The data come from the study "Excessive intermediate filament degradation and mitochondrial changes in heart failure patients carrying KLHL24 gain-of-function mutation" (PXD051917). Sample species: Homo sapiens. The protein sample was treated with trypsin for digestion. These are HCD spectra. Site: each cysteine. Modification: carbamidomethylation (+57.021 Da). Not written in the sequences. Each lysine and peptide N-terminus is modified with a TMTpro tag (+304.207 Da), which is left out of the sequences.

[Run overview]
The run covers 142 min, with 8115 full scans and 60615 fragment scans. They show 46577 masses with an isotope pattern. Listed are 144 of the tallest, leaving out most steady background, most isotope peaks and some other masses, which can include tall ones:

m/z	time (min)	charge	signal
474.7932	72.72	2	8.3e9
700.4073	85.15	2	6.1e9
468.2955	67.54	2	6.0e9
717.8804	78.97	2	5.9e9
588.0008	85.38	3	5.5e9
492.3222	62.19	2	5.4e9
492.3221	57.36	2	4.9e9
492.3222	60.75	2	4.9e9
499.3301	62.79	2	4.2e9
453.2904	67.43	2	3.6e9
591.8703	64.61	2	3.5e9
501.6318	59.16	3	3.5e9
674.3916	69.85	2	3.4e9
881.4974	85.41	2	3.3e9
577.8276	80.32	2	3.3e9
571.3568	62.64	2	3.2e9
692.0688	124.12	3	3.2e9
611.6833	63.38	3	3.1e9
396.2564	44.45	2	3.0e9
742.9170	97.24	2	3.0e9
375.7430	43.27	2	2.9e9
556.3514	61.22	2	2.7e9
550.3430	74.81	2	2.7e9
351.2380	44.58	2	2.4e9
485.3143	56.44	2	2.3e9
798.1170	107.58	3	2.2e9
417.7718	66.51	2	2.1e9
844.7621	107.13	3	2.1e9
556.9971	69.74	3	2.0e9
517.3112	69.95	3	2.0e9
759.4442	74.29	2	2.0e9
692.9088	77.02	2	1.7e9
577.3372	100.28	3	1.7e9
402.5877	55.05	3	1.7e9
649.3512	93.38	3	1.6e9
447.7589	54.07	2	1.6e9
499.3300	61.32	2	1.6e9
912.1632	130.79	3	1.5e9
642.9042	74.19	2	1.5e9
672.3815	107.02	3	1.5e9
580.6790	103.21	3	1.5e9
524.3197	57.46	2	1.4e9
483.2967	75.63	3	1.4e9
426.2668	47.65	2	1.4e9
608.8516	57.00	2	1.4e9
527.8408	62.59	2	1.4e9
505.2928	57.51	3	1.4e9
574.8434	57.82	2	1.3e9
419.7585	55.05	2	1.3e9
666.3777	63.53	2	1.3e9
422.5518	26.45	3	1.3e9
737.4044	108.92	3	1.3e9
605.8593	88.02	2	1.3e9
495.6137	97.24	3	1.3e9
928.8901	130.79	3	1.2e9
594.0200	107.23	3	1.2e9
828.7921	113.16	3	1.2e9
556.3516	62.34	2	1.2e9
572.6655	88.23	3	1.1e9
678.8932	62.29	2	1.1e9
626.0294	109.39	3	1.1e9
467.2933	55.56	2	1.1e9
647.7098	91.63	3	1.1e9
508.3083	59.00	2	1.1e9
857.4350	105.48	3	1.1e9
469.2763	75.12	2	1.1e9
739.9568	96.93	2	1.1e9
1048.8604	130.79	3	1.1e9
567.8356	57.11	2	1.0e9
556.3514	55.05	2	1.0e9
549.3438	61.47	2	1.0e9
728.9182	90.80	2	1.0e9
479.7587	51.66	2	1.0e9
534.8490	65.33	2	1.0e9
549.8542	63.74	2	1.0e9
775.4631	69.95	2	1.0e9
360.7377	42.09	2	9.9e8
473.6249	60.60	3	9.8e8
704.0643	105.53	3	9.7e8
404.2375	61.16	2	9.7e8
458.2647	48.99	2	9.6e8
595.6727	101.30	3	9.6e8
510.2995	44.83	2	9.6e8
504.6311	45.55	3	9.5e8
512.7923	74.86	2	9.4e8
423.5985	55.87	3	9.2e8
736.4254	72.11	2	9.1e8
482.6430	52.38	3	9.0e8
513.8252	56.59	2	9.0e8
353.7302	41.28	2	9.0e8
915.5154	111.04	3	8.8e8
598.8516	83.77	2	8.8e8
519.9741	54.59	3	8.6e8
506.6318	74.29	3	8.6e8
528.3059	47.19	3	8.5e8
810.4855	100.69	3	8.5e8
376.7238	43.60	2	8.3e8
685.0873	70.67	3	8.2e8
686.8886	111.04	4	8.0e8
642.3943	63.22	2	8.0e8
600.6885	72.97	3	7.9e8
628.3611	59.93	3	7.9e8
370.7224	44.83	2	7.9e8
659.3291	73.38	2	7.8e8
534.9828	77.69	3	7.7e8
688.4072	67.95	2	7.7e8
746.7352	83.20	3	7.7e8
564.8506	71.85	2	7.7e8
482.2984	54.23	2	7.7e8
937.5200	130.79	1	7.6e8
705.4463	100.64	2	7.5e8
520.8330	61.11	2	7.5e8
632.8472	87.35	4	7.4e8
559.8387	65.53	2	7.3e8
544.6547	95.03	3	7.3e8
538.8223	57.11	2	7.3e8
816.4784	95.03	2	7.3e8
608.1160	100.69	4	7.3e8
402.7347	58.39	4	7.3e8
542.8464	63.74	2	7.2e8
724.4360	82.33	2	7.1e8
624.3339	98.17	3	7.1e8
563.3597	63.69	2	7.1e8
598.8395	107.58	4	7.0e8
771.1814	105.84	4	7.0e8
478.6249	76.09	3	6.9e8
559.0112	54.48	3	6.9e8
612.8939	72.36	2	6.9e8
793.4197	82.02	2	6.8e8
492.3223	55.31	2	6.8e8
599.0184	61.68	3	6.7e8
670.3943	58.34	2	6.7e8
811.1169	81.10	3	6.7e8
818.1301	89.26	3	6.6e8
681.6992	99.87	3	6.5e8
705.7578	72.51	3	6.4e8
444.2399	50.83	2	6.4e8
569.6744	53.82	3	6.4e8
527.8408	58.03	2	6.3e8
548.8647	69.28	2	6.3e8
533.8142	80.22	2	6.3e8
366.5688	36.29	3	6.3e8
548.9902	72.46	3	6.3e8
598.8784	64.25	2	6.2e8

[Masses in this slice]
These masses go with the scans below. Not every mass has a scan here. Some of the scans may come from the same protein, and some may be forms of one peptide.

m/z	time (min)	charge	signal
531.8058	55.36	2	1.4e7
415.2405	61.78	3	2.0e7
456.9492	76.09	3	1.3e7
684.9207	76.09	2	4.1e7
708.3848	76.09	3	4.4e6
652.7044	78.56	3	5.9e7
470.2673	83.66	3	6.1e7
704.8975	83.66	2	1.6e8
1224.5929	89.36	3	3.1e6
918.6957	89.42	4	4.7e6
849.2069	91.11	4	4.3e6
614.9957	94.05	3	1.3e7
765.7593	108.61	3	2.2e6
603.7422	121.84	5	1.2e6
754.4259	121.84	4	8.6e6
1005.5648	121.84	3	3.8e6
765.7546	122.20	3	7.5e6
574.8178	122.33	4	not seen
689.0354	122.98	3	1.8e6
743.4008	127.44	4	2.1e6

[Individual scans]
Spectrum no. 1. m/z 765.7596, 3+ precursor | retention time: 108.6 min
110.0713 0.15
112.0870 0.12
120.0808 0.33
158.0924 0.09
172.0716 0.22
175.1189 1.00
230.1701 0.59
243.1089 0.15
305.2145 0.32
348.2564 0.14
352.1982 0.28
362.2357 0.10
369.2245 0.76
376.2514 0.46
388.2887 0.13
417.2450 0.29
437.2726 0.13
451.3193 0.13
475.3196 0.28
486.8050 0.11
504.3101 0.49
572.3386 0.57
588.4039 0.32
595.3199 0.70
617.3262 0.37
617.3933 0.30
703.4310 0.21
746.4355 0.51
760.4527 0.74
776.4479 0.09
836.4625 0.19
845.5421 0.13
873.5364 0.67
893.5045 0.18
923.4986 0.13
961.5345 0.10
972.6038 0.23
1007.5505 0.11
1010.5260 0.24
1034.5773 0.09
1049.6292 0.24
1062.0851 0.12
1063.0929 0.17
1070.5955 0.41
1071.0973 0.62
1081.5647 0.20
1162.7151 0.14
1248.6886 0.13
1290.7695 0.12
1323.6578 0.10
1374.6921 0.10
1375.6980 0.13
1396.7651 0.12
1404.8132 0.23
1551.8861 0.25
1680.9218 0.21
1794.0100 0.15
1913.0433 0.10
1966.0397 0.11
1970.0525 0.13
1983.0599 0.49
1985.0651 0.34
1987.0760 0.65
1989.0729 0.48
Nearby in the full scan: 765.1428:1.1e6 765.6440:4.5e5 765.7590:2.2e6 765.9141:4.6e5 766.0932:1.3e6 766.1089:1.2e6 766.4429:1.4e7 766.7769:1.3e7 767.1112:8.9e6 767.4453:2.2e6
Annotation: 175.1189 y1 +R, 369.2245 y3 +PP, 595.3199 y5 +PE, 836.4625 y8 +AGI, 923.4986 y9 +S, 1010.5260 y10 +S, 1081.5647 y11 +A, 1323.6578 y14 +NGA, 362.2357 b1 +G, 475.3196 b2 +L, 588.4039 b3 +L, 703.4310 b4 +D, 760.4527 b5 +G, 873.5364 b6 +L, 972.6038 b7 +V, 158.0924 y1-NH3, 352.1982 y3-NH3, 845.5421 a6, 243.1089 int NGA, 112.0870 immonium R-NH3, 305.2145 intact tag
Peptide: GLLDGLVNGAASSAGIPEPPR (confident, 99%)
Another precursor seems to contribute: AQLEFNQIKAEIER (3+), giving 417.2450 y3, 504.3101 b2, 617.3262 y5, 617.3933 b3, 746.4355 b4, 893.5045 b5, 1007.5505 b6, 1049.6292 y6, 1162.7151 y7, 1248.6886 b8, 1290.7695 y8, 1404.8132 y9, 1551.8861 y10, 1680.9218 y11, 1794.0100 y12

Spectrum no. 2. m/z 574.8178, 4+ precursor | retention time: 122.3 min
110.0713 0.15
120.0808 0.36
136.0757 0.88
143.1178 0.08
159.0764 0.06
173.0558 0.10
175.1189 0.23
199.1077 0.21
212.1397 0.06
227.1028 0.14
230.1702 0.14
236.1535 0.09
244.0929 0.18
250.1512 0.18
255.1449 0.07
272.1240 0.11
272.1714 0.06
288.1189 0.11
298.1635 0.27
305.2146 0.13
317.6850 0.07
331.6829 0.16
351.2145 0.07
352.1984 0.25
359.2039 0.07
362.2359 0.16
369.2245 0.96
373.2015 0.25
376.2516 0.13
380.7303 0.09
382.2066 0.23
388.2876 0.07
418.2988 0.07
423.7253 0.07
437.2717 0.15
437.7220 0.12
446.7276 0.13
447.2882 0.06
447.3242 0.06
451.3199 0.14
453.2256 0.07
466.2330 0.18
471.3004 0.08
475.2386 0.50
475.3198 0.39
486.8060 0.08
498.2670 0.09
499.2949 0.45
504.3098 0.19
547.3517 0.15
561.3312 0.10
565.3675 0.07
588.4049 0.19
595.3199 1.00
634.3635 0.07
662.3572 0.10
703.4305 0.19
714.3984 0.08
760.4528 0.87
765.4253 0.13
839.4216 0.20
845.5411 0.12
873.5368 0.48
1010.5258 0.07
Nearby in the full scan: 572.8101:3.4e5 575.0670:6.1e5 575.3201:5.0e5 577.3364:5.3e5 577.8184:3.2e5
Against scan 1, this peptide measures about 0.99 Da heavier. The peaks in common include scan 1's b3, b4, b5, b6, y1, y3, y5 and y10.
Annotation: 175.1189 y1 +R, 272.1714 y2 +P, 369.2245 y3 +P, 498.2670 y4 +E, 595.3199 y5 +P, 298.1635 y5²⁺, 765.4253 y7 +GI, 1010.5258 y10 +SSA, 362.2359 b1 +G, 475.3198 b2 +L, 588.4049 b3 +L, 703.4305 b4 +D, 760.4528 b5 +G, 873.5368 b6 +L, 255.1449 y2-NH3, 351.2145 y3-H2O, 352.1984 y3-NH3, 447.3242 a2, 845.5411 a6, 159.0764 int AS, 173.0558 int DG, 199.1077 int PE-CO, 227.1028 int PE, 244.0929 int N[+0.9840]GA, 272.1240 int VN[+0.9840]G, 305.2146 intact tag
Peptide: GLLDGLVN[+0.9840]GAASSAGIPEPPR (fairly confident, 90%)

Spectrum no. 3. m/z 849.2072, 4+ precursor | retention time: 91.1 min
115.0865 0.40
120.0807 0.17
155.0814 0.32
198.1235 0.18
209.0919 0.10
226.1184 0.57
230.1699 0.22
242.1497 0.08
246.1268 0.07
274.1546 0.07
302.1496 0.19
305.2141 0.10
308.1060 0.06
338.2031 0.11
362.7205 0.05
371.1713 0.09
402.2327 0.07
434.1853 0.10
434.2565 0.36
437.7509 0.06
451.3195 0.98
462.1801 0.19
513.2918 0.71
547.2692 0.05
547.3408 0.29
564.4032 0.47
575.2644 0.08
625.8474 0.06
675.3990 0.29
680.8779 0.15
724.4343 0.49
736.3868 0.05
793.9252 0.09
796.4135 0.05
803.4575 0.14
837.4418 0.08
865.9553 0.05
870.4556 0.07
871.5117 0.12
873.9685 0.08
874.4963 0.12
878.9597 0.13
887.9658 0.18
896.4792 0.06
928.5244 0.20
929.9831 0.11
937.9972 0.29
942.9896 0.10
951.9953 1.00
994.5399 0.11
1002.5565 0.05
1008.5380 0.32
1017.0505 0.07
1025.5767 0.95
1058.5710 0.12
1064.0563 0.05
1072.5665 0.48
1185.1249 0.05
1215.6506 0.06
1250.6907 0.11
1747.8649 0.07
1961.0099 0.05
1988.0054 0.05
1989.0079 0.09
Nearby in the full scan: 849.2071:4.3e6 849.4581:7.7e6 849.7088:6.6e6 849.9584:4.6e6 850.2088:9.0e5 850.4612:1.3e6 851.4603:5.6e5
Annotation: 451.3195 y1 +K, 564.4032 y2 +I, 724.4343 y3 +C, 362.7205 y3²⁺, 928.5244 y5 +GF, 1025.5767 y6 +P, 513.2918 y6²⁺, 1250.6907 y8 +PQ, 625.8474 y8²⁺, 434.2565 b1 +E, 547.3408 b2 +L, 675.3990 b3 +Q, 803.4575 b4 +Q, 874.4963 b5 +A, 1002.5565 b6 +Q, 680.8779 b9²⁺ +TTR, 793.9252 b11²⁺ +PE, 837.4418 b12²⁺ +S, 887.9658 b13²⁺ +T, 951.9953 b14²⁺ +Q, 1008.5380 b15²⁺ +I, 1072.5665 b16²⁺ +Q, 1185.1249 b18²⁺ +PQ, 878.9597 b13-H2O²⁺, 942.9896 b14-H2O²⁺, 1064.0563 b16-NH3²⁺, 155.0814 int PG, 198.1235 int QP-CO, 226.1184 int QP, 242.1497 int LQ, 302.1496 int PGF, 308.1060 int FC, 462.1801 int PGFC, 575.2644 int PGFCI, 120.0807 immonium F, 305.2141 intact tag
Peptide: ELQQAQTTRPESTQIQPQPGFCIK (confident, 99%)

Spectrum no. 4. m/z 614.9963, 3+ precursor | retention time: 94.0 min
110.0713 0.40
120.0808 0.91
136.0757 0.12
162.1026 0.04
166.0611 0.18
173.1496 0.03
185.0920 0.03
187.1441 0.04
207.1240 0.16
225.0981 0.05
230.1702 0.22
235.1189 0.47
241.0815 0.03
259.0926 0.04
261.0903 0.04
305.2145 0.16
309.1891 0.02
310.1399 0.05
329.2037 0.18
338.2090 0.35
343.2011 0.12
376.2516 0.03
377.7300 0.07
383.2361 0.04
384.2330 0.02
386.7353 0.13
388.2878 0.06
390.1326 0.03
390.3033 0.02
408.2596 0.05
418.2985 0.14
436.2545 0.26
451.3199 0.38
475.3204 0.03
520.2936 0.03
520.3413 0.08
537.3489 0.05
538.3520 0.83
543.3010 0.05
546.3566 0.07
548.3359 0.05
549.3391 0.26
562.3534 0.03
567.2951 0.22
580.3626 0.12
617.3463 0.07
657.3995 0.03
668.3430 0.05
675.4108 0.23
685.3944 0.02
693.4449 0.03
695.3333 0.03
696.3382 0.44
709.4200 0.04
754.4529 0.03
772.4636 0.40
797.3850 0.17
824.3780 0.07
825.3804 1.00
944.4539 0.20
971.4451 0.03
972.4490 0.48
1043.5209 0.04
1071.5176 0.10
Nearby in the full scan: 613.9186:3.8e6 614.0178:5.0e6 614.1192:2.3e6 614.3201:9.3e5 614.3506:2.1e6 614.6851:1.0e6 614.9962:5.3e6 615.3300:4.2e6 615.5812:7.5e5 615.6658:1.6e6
Annotation: 451.3199 y1 +K, 538.3520 y2 +S, 675.4108 y3 +H, 338.2090 y3²⁺, 772.4636 y4 +P, 386.7353 y4²⁺, 436.2545 b1 +M, 567.2951 b2 +M, 696.3382 b3 +E, 825.3804 b4 +E, 972.4490 b5 +F, 1071.5176 b6 +V, 520.3413 y2-H2O, 657.3995 y3-H2O, 329.2037 y3-H2O²⁺, 754.4529 y4-H2O, 377.7300 y4-H2O²⁺, 408.2596 a1, 668.3430 a3, 797.3850 a4, 944.4539 a5, 1043.5209 a6, 207.1240 int PH-CO, 225.0981 int HS, 235.1189 int PH, 241.0815 int EE-H2O, 259.0926 int EE, 261.0903 int ME, 390.1326 int MEE, 110.0713 immonium H, 120.0808 immonium F, 305.2145 intact tag
Peptide: MMEEFVPHSK (confident, 99%)

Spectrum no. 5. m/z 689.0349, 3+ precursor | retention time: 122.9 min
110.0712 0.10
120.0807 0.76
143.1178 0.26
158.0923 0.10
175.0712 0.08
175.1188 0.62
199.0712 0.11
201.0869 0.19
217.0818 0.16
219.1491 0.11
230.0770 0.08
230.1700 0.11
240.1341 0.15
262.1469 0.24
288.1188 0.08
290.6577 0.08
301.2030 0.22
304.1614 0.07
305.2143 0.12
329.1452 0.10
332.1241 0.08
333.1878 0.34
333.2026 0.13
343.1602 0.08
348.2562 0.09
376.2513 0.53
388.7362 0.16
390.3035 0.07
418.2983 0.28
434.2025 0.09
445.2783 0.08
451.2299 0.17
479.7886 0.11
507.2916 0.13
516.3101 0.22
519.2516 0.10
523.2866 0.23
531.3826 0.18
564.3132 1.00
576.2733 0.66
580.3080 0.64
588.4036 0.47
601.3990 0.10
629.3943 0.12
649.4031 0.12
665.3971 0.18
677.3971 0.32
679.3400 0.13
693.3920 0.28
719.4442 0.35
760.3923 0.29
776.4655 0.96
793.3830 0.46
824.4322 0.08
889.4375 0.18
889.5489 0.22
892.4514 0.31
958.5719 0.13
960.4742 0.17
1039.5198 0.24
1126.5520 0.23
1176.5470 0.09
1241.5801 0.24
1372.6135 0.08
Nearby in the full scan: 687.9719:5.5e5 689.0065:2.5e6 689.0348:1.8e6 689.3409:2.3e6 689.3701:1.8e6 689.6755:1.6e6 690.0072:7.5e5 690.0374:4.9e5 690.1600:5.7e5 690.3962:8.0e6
Annotation: 175.1188 y1 +R, 333.1878 y3 +SA, 519.2516 y5 +AD, 576.2733 y6 +G, 760.3923 y8 +AI, 889.4375 y9 +E, 960.4742 y10 +A, 1176.5470 y12 +SE, 418.2983 b1 +L, 531.3826 b2 +L, 588.4036 b3 +G, 719.4442 b4 +M, 776.4655 b5 +G, 889.5489 b6 +L, 158.0923 y1-NH3, 958.5719 b7-H2O, 390.3035 a1, 288.1188 int SEA, 305.2143 intact tag
Peptide: LLGMGLSEAEAIGADSAR (confident, 99%)

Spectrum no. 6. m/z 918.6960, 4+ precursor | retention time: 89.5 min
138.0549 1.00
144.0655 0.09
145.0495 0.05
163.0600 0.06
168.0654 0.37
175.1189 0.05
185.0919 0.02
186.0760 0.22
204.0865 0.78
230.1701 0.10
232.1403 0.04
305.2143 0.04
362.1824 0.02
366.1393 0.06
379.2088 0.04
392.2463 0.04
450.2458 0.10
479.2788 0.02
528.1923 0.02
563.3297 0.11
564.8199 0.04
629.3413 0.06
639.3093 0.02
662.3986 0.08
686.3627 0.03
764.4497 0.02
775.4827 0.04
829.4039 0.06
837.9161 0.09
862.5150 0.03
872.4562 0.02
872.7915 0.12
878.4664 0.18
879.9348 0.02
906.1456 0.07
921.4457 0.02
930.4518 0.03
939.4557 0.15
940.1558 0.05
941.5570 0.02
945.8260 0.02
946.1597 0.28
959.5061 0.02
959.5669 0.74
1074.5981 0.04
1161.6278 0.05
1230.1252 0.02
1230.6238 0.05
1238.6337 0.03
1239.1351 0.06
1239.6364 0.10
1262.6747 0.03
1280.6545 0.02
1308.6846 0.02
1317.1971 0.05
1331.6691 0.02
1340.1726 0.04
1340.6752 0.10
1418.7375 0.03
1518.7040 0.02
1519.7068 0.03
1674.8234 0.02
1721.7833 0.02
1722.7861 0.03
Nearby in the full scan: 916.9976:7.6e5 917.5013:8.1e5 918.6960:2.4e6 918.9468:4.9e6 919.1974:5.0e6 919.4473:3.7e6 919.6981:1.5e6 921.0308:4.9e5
Annotation: 175.1189 y1 +R, 232.1403 y2 +G, 379.2088 y3 +F, 450.2458 y4 +A, 563.3297 y5 +I, 662.3986 y6 +V, 775.4827 y7 +L, 862.5150 y8 +S, 959.5669 y9 +P, 1074.5981 y10 +D, 1161.6278 y11 +S, 1262.6747 y12 +T, 392.2463 b1 +S, 479.2788 b2 +S, 639.3093 b3 +C, 564.8199 b5²⁺ +GK, 629.3413 b6²⁺ +E, 686.3627 b7²⁺ +N, 1674.8234 b10 +TSD, 837.9161 b10²⁺, 362.1824 y3-NH3, 941.5570 y9-H2O, 829.4039 b10-NH3²⁺, 921.4457 b12-NH3²⁺, 138.0549 HexNAc fragment oxonium, 144.0655 HexNAc fragment oxonium, 168.0654 HexNAc-2H2O oxonium, 186.0760 HexNAc-H2O oxonium, 204.0865 HexNAc oxonium, 366.1393 HexHexNAc oxonium, 528.1923 Hex2HexNAc oxonium, 878.4664 Y0³⁺, 946.1597 Y1³⁺, 1317.1971 Y0²⁺, 1418.7375 Y1²⁺, 185.0919 int PS, 305.2143 intact tag
Peptide: SSCGKENTSDPSLVIAFGR with an N-glycan of about 1038 Da, composition not settled (fairly confident, 90%)

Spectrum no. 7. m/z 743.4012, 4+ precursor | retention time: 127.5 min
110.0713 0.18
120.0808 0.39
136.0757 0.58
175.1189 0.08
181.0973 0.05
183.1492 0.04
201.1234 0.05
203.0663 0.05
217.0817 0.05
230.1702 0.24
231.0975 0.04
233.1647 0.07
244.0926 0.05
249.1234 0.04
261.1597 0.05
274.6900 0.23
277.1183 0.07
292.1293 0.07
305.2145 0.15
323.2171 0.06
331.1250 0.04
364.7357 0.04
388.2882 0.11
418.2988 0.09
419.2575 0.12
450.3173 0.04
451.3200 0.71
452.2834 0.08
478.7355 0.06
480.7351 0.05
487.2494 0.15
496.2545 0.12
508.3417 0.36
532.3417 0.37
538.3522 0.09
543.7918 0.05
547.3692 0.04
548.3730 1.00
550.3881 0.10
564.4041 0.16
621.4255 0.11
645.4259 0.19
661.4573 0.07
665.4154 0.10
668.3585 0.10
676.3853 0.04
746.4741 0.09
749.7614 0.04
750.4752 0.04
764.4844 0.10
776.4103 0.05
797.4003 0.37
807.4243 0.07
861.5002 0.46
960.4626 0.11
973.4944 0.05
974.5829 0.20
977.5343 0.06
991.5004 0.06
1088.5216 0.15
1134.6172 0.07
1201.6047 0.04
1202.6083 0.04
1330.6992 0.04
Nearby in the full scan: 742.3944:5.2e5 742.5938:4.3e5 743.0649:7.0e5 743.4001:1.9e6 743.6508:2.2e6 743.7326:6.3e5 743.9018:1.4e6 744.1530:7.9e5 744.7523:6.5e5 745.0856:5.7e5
Annotation: 451.3200 y1 +K, 548.3730 y2 +P, 274.6900 y2²⁺, 661.4573 y3 +L, 419.2575 b1 +N, 532.3417 b2 +L, 645.4259 b3 +I, 746.4741 b4 +T, 861.5002 b5 +D, 974.5829 b6 +I, 1134.6172 b7 +C, 331.1250 int SDQ, 452.2834 int QLLP, 305.2145 intact tag
Peptide: NLITDICTEQCTLSDQLLPK (confident, 99%)

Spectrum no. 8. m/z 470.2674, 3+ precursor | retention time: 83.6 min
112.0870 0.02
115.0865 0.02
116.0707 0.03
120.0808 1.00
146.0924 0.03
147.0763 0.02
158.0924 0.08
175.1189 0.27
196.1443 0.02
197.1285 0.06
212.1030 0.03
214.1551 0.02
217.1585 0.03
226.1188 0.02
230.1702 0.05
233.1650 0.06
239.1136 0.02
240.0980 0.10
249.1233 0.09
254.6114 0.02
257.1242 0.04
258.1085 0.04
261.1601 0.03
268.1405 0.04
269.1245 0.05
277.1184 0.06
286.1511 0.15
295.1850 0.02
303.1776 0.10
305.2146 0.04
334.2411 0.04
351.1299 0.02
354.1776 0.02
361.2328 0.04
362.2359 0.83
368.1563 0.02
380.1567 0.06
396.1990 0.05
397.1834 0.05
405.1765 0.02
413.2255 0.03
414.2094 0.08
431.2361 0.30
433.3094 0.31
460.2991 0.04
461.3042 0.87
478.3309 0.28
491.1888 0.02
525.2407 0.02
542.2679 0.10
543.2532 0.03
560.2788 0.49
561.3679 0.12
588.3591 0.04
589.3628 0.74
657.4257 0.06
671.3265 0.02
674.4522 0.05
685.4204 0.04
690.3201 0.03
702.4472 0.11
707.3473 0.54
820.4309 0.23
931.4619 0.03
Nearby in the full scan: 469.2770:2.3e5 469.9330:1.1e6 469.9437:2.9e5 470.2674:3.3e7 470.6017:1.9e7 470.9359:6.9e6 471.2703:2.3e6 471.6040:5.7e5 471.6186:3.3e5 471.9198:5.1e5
Annotation: 175.1189 y1 +R, 303.1776 y2 +Q, 431.2361 y3 +Q, 560.2788 y4 +E, 707.3473 y5 +F, 354.1776 y5²⁺, 820.4309 y6 +L, 362.2359 b1 +G, 461.3042 b2 +V, 589.3628 b3 +Q, 702.4472 b4 +L, 158.0924 y1-NH3, 286.1511 y2-NH3, 413.2255 y3-H2O, 414.2094 y3-NH3, 542.2679 y4-H2O, 543.2532 y4-NH3, 690.3201 y5-NH3, 931.4619 y7-NH3, 685.4204 b4-NH3, 334.2411 a1, 433.3094 a2, 561.3679 a3, 674.4522 a4, 233.1650 int LF-CO, 240.0980 int EQ-H2O, 249.1233 int FE-CO, 257.1242 int QQ, 258.1085 int EQ, 261.1601 int LF, 277.1184 int FE, 405.1765 int FEQ, 112.0870 immonium R-NH3, 120.0808 immonium F, 305.2146 intact tag
Peptide: GVQLFEQQR (confident, 99%)

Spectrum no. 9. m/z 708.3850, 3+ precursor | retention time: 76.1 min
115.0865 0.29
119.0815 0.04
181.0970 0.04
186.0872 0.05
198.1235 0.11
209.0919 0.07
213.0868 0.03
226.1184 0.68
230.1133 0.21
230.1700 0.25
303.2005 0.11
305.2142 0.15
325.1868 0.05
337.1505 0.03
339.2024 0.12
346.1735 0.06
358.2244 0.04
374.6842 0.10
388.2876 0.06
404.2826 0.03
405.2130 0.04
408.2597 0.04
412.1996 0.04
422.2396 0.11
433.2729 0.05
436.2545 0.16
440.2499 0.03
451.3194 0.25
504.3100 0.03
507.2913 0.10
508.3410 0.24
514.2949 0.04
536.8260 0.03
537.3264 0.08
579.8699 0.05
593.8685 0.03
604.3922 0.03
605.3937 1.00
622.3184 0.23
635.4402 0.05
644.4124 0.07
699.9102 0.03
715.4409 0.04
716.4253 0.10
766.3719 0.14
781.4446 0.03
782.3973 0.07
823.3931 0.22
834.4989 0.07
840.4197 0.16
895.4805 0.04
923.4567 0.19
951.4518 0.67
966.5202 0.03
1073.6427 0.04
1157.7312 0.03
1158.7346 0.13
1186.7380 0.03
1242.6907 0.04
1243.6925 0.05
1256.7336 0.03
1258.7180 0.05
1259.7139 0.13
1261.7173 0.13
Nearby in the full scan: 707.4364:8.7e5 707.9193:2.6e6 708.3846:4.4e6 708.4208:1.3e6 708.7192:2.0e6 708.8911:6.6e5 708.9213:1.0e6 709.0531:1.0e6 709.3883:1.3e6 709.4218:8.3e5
Annotation: 451.3194 y1 +K, 508.3410 y2 +G, 605.3937 y3 +P, 303.2005 y3²⁺, 834.4989 y5 +TQ, 436.2545 b1 +M, 507.2913 b2 +A, 622.3184 b3 +D, 766.3719 b5 +SG, 823.3931 b6 +G, 951.4518 b7 +Q, 715.4409 y4-H2O, 716.4253 y4-NH3, 408.2597 a1, 923.4567 a7, 186.0872 int GQ, 198.1235 int QP-CO, 226.1184 int QP, 230.1133 int TQ, 339.2024 int PQL, 440.2499 int PQLT, 305.2142 intact tag
Peptide: MADSGGQPQLTQPGK (confident, 99%)
Another precursor seems to contribute: QAYDLAK (2+), giving 504.3100 b2, 635.4402 y3, 782.3973 b4, 895.4805 b5, 966.5202 b6

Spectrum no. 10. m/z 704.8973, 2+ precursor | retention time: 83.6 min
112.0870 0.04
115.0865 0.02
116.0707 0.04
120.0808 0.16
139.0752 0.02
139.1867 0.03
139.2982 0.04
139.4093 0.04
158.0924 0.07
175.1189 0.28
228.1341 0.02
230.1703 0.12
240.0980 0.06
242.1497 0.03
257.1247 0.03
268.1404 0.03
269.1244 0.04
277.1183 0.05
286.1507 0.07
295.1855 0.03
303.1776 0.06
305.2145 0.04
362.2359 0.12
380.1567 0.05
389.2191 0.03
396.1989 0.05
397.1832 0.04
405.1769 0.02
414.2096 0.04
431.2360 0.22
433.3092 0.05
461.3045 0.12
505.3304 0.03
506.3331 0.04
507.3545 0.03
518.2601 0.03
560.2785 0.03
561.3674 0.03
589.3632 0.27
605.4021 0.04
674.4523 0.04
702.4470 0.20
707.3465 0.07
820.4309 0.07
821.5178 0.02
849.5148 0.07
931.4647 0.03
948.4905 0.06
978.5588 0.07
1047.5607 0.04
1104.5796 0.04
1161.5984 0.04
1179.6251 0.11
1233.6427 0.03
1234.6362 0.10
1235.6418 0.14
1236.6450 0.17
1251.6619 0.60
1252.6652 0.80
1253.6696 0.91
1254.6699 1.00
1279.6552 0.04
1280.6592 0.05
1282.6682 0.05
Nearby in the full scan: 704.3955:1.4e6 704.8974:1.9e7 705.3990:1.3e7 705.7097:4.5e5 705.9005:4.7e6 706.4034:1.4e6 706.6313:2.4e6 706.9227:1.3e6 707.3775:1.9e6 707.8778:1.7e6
Same neutral mass as scan 8, in a different charge state and at about the same time. The peaks in common include scan 8's b3, b4, y1, y2, y3, y4, y5 and y6.
Annotation: 175.1189 y1 +R, 303.1776 y2 +Q, 431.2360 y3 +Q, 560.2785 y4 +E, 707.3465 y5 +F, 820.4309 y6 +L, 948.4905 y7 +Q, 1047.5607 y8 +V, 362.2359 b1 +G, 461.3045 b2 +V, 589.3632 b3 +Q, 702.4470 b4 +L, 849.5148 b5 +F, 978.5588 b6 +E, 158.0924 y1-NH3, 286.1507 y2-NH3, 414.2096 y3-NH3, 931.4647 y7-NH3, 433.3092 a2, 561.3674 a3, 674.4523 a4, 821.5178 a5, 389.2191 int QLF, 405.1769 int FEQ, 518.2601 int QLFE, 112.0870 immonium R-NH3, 120.0808 immonium F, 305.2145 intact tag
Peptide: GVQLFEQQR (confident, 99%)

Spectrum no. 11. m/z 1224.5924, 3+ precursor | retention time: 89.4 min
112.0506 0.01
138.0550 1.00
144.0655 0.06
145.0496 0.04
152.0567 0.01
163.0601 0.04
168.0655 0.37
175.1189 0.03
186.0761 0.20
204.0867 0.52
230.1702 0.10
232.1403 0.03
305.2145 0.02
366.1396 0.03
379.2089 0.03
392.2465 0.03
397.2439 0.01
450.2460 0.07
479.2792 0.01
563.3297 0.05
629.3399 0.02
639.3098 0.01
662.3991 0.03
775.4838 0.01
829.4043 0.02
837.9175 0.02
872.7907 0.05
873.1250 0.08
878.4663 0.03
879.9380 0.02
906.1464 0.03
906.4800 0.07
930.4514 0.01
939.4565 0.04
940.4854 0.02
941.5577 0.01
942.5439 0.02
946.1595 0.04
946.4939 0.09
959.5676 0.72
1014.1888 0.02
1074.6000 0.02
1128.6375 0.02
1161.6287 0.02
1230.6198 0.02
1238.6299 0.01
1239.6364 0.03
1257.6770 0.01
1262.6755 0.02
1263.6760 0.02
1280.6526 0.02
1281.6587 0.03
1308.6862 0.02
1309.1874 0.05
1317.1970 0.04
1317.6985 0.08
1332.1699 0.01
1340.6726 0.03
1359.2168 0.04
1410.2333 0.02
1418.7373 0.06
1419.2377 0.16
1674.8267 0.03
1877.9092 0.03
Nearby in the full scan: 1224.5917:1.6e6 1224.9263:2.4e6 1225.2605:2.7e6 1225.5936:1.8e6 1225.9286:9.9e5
Annotation: 175.1189 y1 +R, 232.1403 y2 +G, 379.2089 y3 +F, 450.2460 y4 +A, 563.3297 y5 +I, 662.3991 y6 +V, 775.4838 y7 +L, 959.5676 y9 +PS, 1074.6000 y10 +D, 1161.6287 y11 +S, 1262.6755 y12 +T, 392.2465 b1 +S, 479.2792 b2 +S, 639.3098 b3 +C, 1128.6375 b5 +GK, 1257.6770 b6 +E, 629.3399 b6²⁺, 1674.8267 b10, 837.9175 b10²⁺, 941.5577 y9-H2O, 942.5439 y9-NH3, 829.4043 b10-NH3²⁺, 138.0550 HexNAc fragment oxonium, 144.0655 HexNAc fragment oxonium, 168.0655 HexNAc-2H2O oxonium, 186.0761 HexNAc-H2O oxonium, 204.0867 HexNAc oxonium, 366.1396 HexHexNAc oxonium, 878.4663 Y0³⁺, 946.1595 Y1³⁺, 1317.1970 Y0²⁺, 1418.7373 Y1²⁺, 397.2439 int PSLV, 305.2145 intact tag, 946.4939 Y1³⁺ isotope, 1263.6760 y12 isotope, 1317.6985 Y0²⁺ isotope, 1419.2377 Y1²⁺ isotope
Peptide: SSCGKENTSDPSLVIAFGR with an N-glycan of about 1038 Da, composition not settled (fairly confident, 90%)

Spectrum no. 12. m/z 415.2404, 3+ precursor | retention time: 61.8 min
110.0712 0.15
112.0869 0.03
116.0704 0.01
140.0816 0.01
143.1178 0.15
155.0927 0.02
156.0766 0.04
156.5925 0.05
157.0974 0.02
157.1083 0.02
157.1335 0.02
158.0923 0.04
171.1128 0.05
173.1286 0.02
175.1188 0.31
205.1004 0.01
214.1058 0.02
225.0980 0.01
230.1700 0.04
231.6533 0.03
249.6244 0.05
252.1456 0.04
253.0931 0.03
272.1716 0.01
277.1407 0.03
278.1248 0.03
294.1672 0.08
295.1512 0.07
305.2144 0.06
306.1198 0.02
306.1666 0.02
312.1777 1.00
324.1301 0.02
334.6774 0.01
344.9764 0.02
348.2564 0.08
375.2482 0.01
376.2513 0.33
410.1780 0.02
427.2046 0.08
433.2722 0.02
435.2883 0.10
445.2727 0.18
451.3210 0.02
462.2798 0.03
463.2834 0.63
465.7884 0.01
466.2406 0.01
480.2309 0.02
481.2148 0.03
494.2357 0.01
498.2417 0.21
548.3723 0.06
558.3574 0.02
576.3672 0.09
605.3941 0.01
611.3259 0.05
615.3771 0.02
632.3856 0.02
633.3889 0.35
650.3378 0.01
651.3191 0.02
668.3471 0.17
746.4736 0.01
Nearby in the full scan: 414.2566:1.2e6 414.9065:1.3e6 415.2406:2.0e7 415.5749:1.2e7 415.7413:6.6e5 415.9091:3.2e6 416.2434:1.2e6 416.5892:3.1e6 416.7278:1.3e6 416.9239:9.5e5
Annotation: 175.1188 y1 +R, 312.1777 y2 +H, 156.5925 y2²⁺, 427.2046 y3 +D, 214.1058 y3²⁺, 498.2417 y4 +A, 249.6244 y4²⁺, 611.3259 y5 +L, 306.1666 y5²⁺, 668.3471 y6 +G, 334.6774 y6²⁺, 376.2513 b1 +A, 463.2834 b2 +S, 576.3672 b3 +L, 633.3889 b4 +G, 746.4736 b5 +L, 157.1083 y1-H2O, 158.0923 y1-NH3, 294.1672 y2-H2O, 295.1512 y2-NH3, 410.1780 y3-NH3, 205.1004 y3-H2O²⁺, 480.2309 y4-H2O, 481.2148 y4-NH3, 650.3378 y6-H2O, 651.3191 y6-NH3, 445.2727 b2-H2O, 558.3574 b3-H2O, 615.3771 b4-H2O, 348.2564 a1, 435.2883 a2, 548.3723 a3, 605.3941 a4, 143.1178 int LG-CO, 171.1128 int LG, 225.0980 int DH-CO, 253.0931 int DH, 324.1301 int ADH, 110.0712 immonium H, 112.0869 immonium R-NH3, 305.2144 intact tag
Peptide: ASLGLADHR (confident, 99%)

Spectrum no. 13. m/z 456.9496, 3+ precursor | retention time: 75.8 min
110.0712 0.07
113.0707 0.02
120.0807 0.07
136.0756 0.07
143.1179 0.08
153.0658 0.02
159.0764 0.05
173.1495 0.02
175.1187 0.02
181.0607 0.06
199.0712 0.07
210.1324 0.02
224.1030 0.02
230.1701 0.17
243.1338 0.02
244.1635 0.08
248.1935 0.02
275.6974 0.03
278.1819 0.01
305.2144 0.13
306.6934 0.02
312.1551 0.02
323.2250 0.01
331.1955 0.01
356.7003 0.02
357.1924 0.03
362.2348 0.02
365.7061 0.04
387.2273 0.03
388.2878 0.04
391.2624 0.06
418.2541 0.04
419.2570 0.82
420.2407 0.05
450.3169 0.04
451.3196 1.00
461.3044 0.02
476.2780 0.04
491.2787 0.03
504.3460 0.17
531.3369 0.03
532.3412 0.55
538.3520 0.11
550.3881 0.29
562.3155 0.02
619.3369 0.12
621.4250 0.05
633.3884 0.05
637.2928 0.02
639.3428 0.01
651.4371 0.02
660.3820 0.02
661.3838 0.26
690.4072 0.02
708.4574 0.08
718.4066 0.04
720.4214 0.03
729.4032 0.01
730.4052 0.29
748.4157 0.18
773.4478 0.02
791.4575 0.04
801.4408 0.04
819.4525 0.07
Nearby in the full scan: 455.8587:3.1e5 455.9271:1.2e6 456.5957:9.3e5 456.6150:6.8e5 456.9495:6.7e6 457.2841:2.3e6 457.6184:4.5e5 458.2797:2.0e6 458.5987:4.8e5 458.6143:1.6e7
Annotation: 451.3196 y1 +K, 550.3881 y2 +V, 275.6974 y2²⁺, 621.4250 y3 +A, 708.4574 y4 +S, 419.2570 b1 +N, 532.3412 b2 +L, 661.3838 b3 +E, 748.4157 b4 +S, 819.4525 b5 +A, 730.4052 b4-H2O, 801.4408 b5-H2O, 391.2624 a1, 504.3460 a2, 633.3884 a3, 720.4214 a4, 791.4575 a5, 159.0764 int SA, 243.1338 int LE, 305.2144 intact tag
Peptide: NLESAVK (confident, 99%)

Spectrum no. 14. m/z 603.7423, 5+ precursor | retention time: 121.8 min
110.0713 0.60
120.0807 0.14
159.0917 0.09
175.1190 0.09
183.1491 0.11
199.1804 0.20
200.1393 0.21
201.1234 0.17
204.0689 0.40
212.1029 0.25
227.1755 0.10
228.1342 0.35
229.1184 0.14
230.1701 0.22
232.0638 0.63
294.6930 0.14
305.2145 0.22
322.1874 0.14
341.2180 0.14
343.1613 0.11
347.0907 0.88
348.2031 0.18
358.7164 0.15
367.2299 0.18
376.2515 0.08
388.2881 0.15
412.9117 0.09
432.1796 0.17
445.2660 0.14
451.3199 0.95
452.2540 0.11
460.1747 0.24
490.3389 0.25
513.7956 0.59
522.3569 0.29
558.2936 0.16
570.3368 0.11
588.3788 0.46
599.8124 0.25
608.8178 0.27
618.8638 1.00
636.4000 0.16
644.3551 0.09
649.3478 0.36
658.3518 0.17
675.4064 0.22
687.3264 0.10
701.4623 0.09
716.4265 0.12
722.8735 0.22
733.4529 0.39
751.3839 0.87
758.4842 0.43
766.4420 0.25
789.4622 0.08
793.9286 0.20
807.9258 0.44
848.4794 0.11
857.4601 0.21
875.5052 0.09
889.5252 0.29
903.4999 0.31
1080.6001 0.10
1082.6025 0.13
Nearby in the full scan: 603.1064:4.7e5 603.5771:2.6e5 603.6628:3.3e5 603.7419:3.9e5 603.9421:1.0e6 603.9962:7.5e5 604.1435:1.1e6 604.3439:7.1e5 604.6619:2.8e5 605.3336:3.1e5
Annotation: 451.3199 y1 +K, 522.3569 y2 +A, 636.4000 y3 +N, 733.4529 y4 +P, 367.2299 y4²⁺, 848.4794 y5 +D, 766.4420 b4, 903.4999 b5 +H, 452.2540 b5²⁺, 558.2936 b7²⁺ +PD, 608.8178 b8²⁺ +T, 658.3518 b9²⁺ +V, 722.8735 b10²⁺ +E, 751.3839 b11²⁺ +G, 807.9258 b12²⁺ +L, 857.4601 b13²⁺ +V, 716.4265 y4-NH3, 358.7164 y4-NH3²⁺, 599.8124 b8-H2O²⁺, 649.3478 b9-H2O²⁺, 875.5052 a5, 341.2180 int LIN, 343.1613 int NID, 110.0713 immonium H, 305.2145 intact tag
Peptide: YALNHPDTVEGLVLINIDPNAK (confident, 99%)

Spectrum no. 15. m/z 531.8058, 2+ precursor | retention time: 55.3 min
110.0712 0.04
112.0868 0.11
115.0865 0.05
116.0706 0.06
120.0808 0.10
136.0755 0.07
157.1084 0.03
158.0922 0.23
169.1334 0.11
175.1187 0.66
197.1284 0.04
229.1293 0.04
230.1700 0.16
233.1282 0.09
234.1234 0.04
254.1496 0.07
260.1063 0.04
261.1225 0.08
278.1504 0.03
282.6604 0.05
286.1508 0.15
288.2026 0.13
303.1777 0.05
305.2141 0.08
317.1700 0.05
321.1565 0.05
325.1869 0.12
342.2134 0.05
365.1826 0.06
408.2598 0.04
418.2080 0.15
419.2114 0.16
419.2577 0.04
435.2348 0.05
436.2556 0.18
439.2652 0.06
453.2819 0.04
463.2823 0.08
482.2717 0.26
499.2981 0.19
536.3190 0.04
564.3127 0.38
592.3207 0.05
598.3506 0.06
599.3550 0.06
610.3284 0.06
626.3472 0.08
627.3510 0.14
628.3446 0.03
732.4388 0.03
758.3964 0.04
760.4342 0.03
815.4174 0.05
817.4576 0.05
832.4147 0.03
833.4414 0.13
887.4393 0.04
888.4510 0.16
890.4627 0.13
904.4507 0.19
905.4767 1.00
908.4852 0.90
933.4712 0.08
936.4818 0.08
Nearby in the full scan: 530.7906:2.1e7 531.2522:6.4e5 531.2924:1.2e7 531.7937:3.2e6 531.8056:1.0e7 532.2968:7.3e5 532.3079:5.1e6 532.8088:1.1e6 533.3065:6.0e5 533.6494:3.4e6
Annotation: 175.1187 y1 +R, 303.1777 y3 +GA, 499.2981 y5 +PV, 627.3510 y6 +Q, 436.2556 b1 +M, 564.3127 b2 +Q, 760.4342 b4 +PV, 817.4576 b5 +G, 157.1084 y1-H2O, 158.0922 y1-NH3, 229.1293 y2-NH3, 286.1508 y3-NH3, 482.2717 y5-NH3, 610.3284 y6-NH3, 408.2598 a1, 536.3190 a2, 732.4388 a4, 254.1496 int PVG, 325.1869 int QPV, 112.0868 immonium R-NH3, 305.2141 intact tag
Peptide: MQPVGAR (confident, 98%)

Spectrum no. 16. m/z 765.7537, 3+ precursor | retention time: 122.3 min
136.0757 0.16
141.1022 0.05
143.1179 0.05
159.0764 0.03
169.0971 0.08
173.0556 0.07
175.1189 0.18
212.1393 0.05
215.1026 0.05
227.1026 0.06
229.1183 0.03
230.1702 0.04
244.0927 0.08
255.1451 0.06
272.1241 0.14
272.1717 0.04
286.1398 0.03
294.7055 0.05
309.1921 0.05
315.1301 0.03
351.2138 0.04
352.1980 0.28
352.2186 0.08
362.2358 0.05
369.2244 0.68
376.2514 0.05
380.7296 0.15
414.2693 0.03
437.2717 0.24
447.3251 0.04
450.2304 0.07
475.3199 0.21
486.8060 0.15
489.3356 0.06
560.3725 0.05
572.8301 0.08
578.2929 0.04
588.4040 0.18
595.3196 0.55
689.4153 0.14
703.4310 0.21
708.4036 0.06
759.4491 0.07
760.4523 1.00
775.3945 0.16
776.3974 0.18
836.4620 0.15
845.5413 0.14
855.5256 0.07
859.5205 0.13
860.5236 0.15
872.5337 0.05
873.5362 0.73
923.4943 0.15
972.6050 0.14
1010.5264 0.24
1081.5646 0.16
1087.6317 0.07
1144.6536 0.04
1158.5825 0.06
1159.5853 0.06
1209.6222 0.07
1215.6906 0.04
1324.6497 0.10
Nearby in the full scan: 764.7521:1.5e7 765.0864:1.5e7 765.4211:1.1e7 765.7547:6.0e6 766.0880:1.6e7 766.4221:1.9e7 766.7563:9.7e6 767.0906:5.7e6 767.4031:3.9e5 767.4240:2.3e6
The same precursor as scan 1, but 14 min later. Shared peaks include that scan's b7, y1, y3, y5, y8, y9, y10 and y11.
Annotation: 175.1189 y1 +R, 272.1717 y2 +P, 369.2244 y3 +P, 595.3196 y5 +PE, 708.4036 y6 +I, 836.4620 y8 +AG, 923.4943 y9 +S, 1010.5264 y10 +S, 1081.5646 y11 +A, 1209.6222 y13 +GA, 362.2358 b1 +G, 475.3199 b2 +L, 588.4040 b3 +L, 703.4310 b4 +D, 760.4523 b5 +G, 873.5362 b6 +L, 972.6050 b7 +V, 255.1451 y2-NH3, 351.2138 y3-H2O, 352.1980 y3-NH3, 578.2929 y5-NH3, 855.5256 b6-H2O, 447.3251 a2, 845.5413 a6, 159.0764 int AS, 173.0556 int DG, 227.1026 int PE, 229.1183 int LD, 286.1398 int LDG
Peptide: GLLDGLVNGAASSAGIPEPPR (fairly confident, 90%)

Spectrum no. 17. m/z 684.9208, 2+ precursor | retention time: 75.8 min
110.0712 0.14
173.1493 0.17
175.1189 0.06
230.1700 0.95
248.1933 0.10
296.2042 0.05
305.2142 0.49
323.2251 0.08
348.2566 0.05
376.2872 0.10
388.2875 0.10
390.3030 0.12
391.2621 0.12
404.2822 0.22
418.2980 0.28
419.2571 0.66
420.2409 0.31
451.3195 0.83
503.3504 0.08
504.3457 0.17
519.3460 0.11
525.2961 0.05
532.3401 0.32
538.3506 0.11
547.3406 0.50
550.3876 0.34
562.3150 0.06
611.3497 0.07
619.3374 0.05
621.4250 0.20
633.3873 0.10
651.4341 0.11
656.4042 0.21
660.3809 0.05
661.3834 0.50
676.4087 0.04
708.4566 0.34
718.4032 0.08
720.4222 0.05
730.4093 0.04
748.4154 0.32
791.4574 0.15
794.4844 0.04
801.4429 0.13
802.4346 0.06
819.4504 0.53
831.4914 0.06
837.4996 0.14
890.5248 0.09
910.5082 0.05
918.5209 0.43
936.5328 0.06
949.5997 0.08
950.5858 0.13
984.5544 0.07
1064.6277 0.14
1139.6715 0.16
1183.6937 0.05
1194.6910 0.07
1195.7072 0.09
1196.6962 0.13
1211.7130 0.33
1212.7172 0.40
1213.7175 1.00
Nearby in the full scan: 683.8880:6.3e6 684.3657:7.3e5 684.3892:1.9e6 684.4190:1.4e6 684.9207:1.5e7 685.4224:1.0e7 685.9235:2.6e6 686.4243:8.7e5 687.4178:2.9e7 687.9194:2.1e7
Same neutral mass as scan 13, in a different charge state and at about the same time. Shared peaks include that scan's b2, b3, b4, b5, y1, y2, y3 and y4.
Annotation: 451.3195 y1 +K, 550.3876 y2 +V, 621.4250 y3 +A, 708.4566 y4 +S, 837.4996 y5 +E, 950.5858 y6 +L, 419.2571 b1 +N, 532.3401 b2 +L, 661.3834 b3 +E, 748.4154 b4 +S, 819.4504 b5 +A, 918.5209 b6 +V, 730.4093 b4-H2O, 801.4429 b5-H2O, 391.2621 a1, 504.3457 a2, 633.3873 a3, 720.4222 a4, 791.4574 a5, 890.5248 a6, 676.4087 precursor-NH3²⁺, 305.2142 intact tag
Peptide: NLESAVK (confident, 99%)

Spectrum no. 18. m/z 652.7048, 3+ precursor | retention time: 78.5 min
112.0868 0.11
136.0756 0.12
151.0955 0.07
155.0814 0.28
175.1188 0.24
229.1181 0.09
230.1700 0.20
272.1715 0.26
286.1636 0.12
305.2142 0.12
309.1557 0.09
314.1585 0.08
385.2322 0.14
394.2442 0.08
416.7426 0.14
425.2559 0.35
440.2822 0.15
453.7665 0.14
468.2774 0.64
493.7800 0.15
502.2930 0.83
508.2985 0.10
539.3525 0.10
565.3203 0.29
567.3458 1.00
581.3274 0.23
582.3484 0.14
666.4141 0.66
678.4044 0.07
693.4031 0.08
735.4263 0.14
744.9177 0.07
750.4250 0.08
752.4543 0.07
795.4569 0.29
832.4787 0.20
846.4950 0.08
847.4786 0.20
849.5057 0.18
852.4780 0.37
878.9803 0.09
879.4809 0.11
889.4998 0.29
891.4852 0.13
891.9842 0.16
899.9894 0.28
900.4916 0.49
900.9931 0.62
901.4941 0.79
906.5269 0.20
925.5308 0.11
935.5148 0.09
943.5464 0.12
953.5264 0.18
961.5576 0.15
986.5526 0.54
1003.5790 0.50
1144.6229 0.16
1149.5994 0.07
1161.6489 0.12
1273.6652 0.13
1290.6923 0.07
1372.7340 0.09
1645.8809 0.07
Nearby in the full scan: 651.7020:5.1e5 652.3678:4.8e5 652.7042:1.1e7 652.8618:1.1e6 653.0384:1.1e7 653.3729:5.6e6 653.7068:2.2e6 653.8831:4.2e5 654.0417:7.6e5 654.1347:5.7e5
Annotation: 175.1188 y1 +R, 272.1715 y2 +P, 582.3484 y5 +GPR, 752.4543 y7 +GL, 849.5057 y8 +P, 425.2559 y8²⁺, 906.5269 y9 +G, 453.7665 y9²⁺, 1003.5790 y10 +P, 502.2930 y10²⁺, 1161.6489 y12 +GT, 581.3274 y12²⁺, 1290.6923 y13 +E, 744.9177 y15²⁺ +VV, 468.2774 b1 +Y, 567.3458 b2 +V, 666.4141 b3 +V, 795.4569 b4 +E, 852.4780 b5 +G, 953.5264 b6 +T, 508.2985 y4-NH3, 565.3203 y5-NH3, 678.4044 y6-NH3, 735.4263 y7-NH3, 832.4787 y8-NH3, 416.7426 y8-NH3²⁺, 889.4998 y9-NH3, 986.5526 y10-NH3, 493.7800 y10-NH3²⁺, 1144.6229 y12-NH3, 1273.6652 y13-NH3, 1372.7340 y14-NH3, 935.5148 b6-H2O, 440.2822 a1, 539.3525 a2, 925.5308 a6, 155.0814 int PG, 229.1181 int VE, 309.1557 int PGPG, 112.0868 immonium R-NH3, 136.0756 immonium Y, 305.2142 intact tag
Peptide: YVVEGTPGPGLGPRPR (confident, 99%)

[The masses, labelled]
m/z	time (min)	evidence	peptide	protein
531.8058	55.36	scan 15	MQPVGAR	SYNPO2L
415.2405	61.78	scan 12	ASLGLADHR	NCKAP1
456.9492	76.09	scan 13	NLESAVK	NCKAP1
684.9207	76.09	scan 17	NLESAVK	NCKAP1
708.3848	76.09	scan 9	MADSGGQPQLTQPGK	NDRG2
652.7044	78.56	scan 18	YVVEGTPGPGLGPRPR	SYNPO2L
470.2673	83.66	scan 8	GVQLFEQQR	SYNPO2L
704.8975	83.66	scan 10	GVQLFEQQR	SYNPO2L
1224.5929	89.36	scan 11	SSCGKENTSDPSLVIAFGR, glycosylated (about 1038 Da of glycan, composition uncertain)	LAMP1
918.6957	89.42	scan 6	SSCGKENTSDPSLVIAFGR with an N-glycan of about 1038 Da, composition not settled	LAMP1
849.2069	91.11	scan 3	ELQQAQTTRPESTQIQPQPGFCIK	PIH1D1
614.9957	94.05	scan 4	MMEEFVPHSK	NCKAP1
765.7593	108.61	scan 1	GLLDGLVNGAASSAGIPEPPR	SYNPO2L
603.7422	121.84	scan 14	YALNHPDTVEGLVLINIDPNAK	NDRG2
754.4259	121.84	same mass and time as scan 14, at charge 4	YALNHPDTVEGLVLINIDPNAK	NDRG2
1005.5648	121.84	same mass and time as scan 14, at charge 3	YALNHPDTVEGLVLINIDPNAK	NDRG2
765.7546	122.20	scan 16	GLLDGLVNGAASSAGIPEPPR	SYNPO2L
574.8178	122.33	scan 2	GLLDGLVN[+0.9840]GAASSAGIPEPPR	SYNPO2L
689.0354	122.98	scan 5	LLGMGLSEAEAIGADSAR	PIH1D1
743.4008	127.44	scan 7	NLITDICTEQCTLSDQLLPK	NCKAP1

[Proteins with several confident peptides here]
- Scans 1, 2, 8, 10, 15, 16 and 18: 4 peptides of Synaptopodin 2-like protein (SYNPO2L, Q9H987). These scans cover residues 387-395, 687-693, 733-753 and 772-787 of its 977 residues.
- Scans 3 and 5: 2 peptides of PIH1 domain-containing protein 1 (PIH1D1, Q9NWS0). These scans cover residues 6-23 and 34-57 of its 290 residues.
- Scans 4, 7, 12, 13 and 17: 4 peptides of Nck-associated protein 1 (NCKAP1, Q9Y2A7). These scans cover residues 52-58, 192-201, 502-510 and 612-631 of its 1128 residues.
- Scans 9 and 14: 2 peptides of Protein NDRG2 (NDRG2, Q9UN36). These scans cover residues 155-176 and 288-302 of its 371 residues.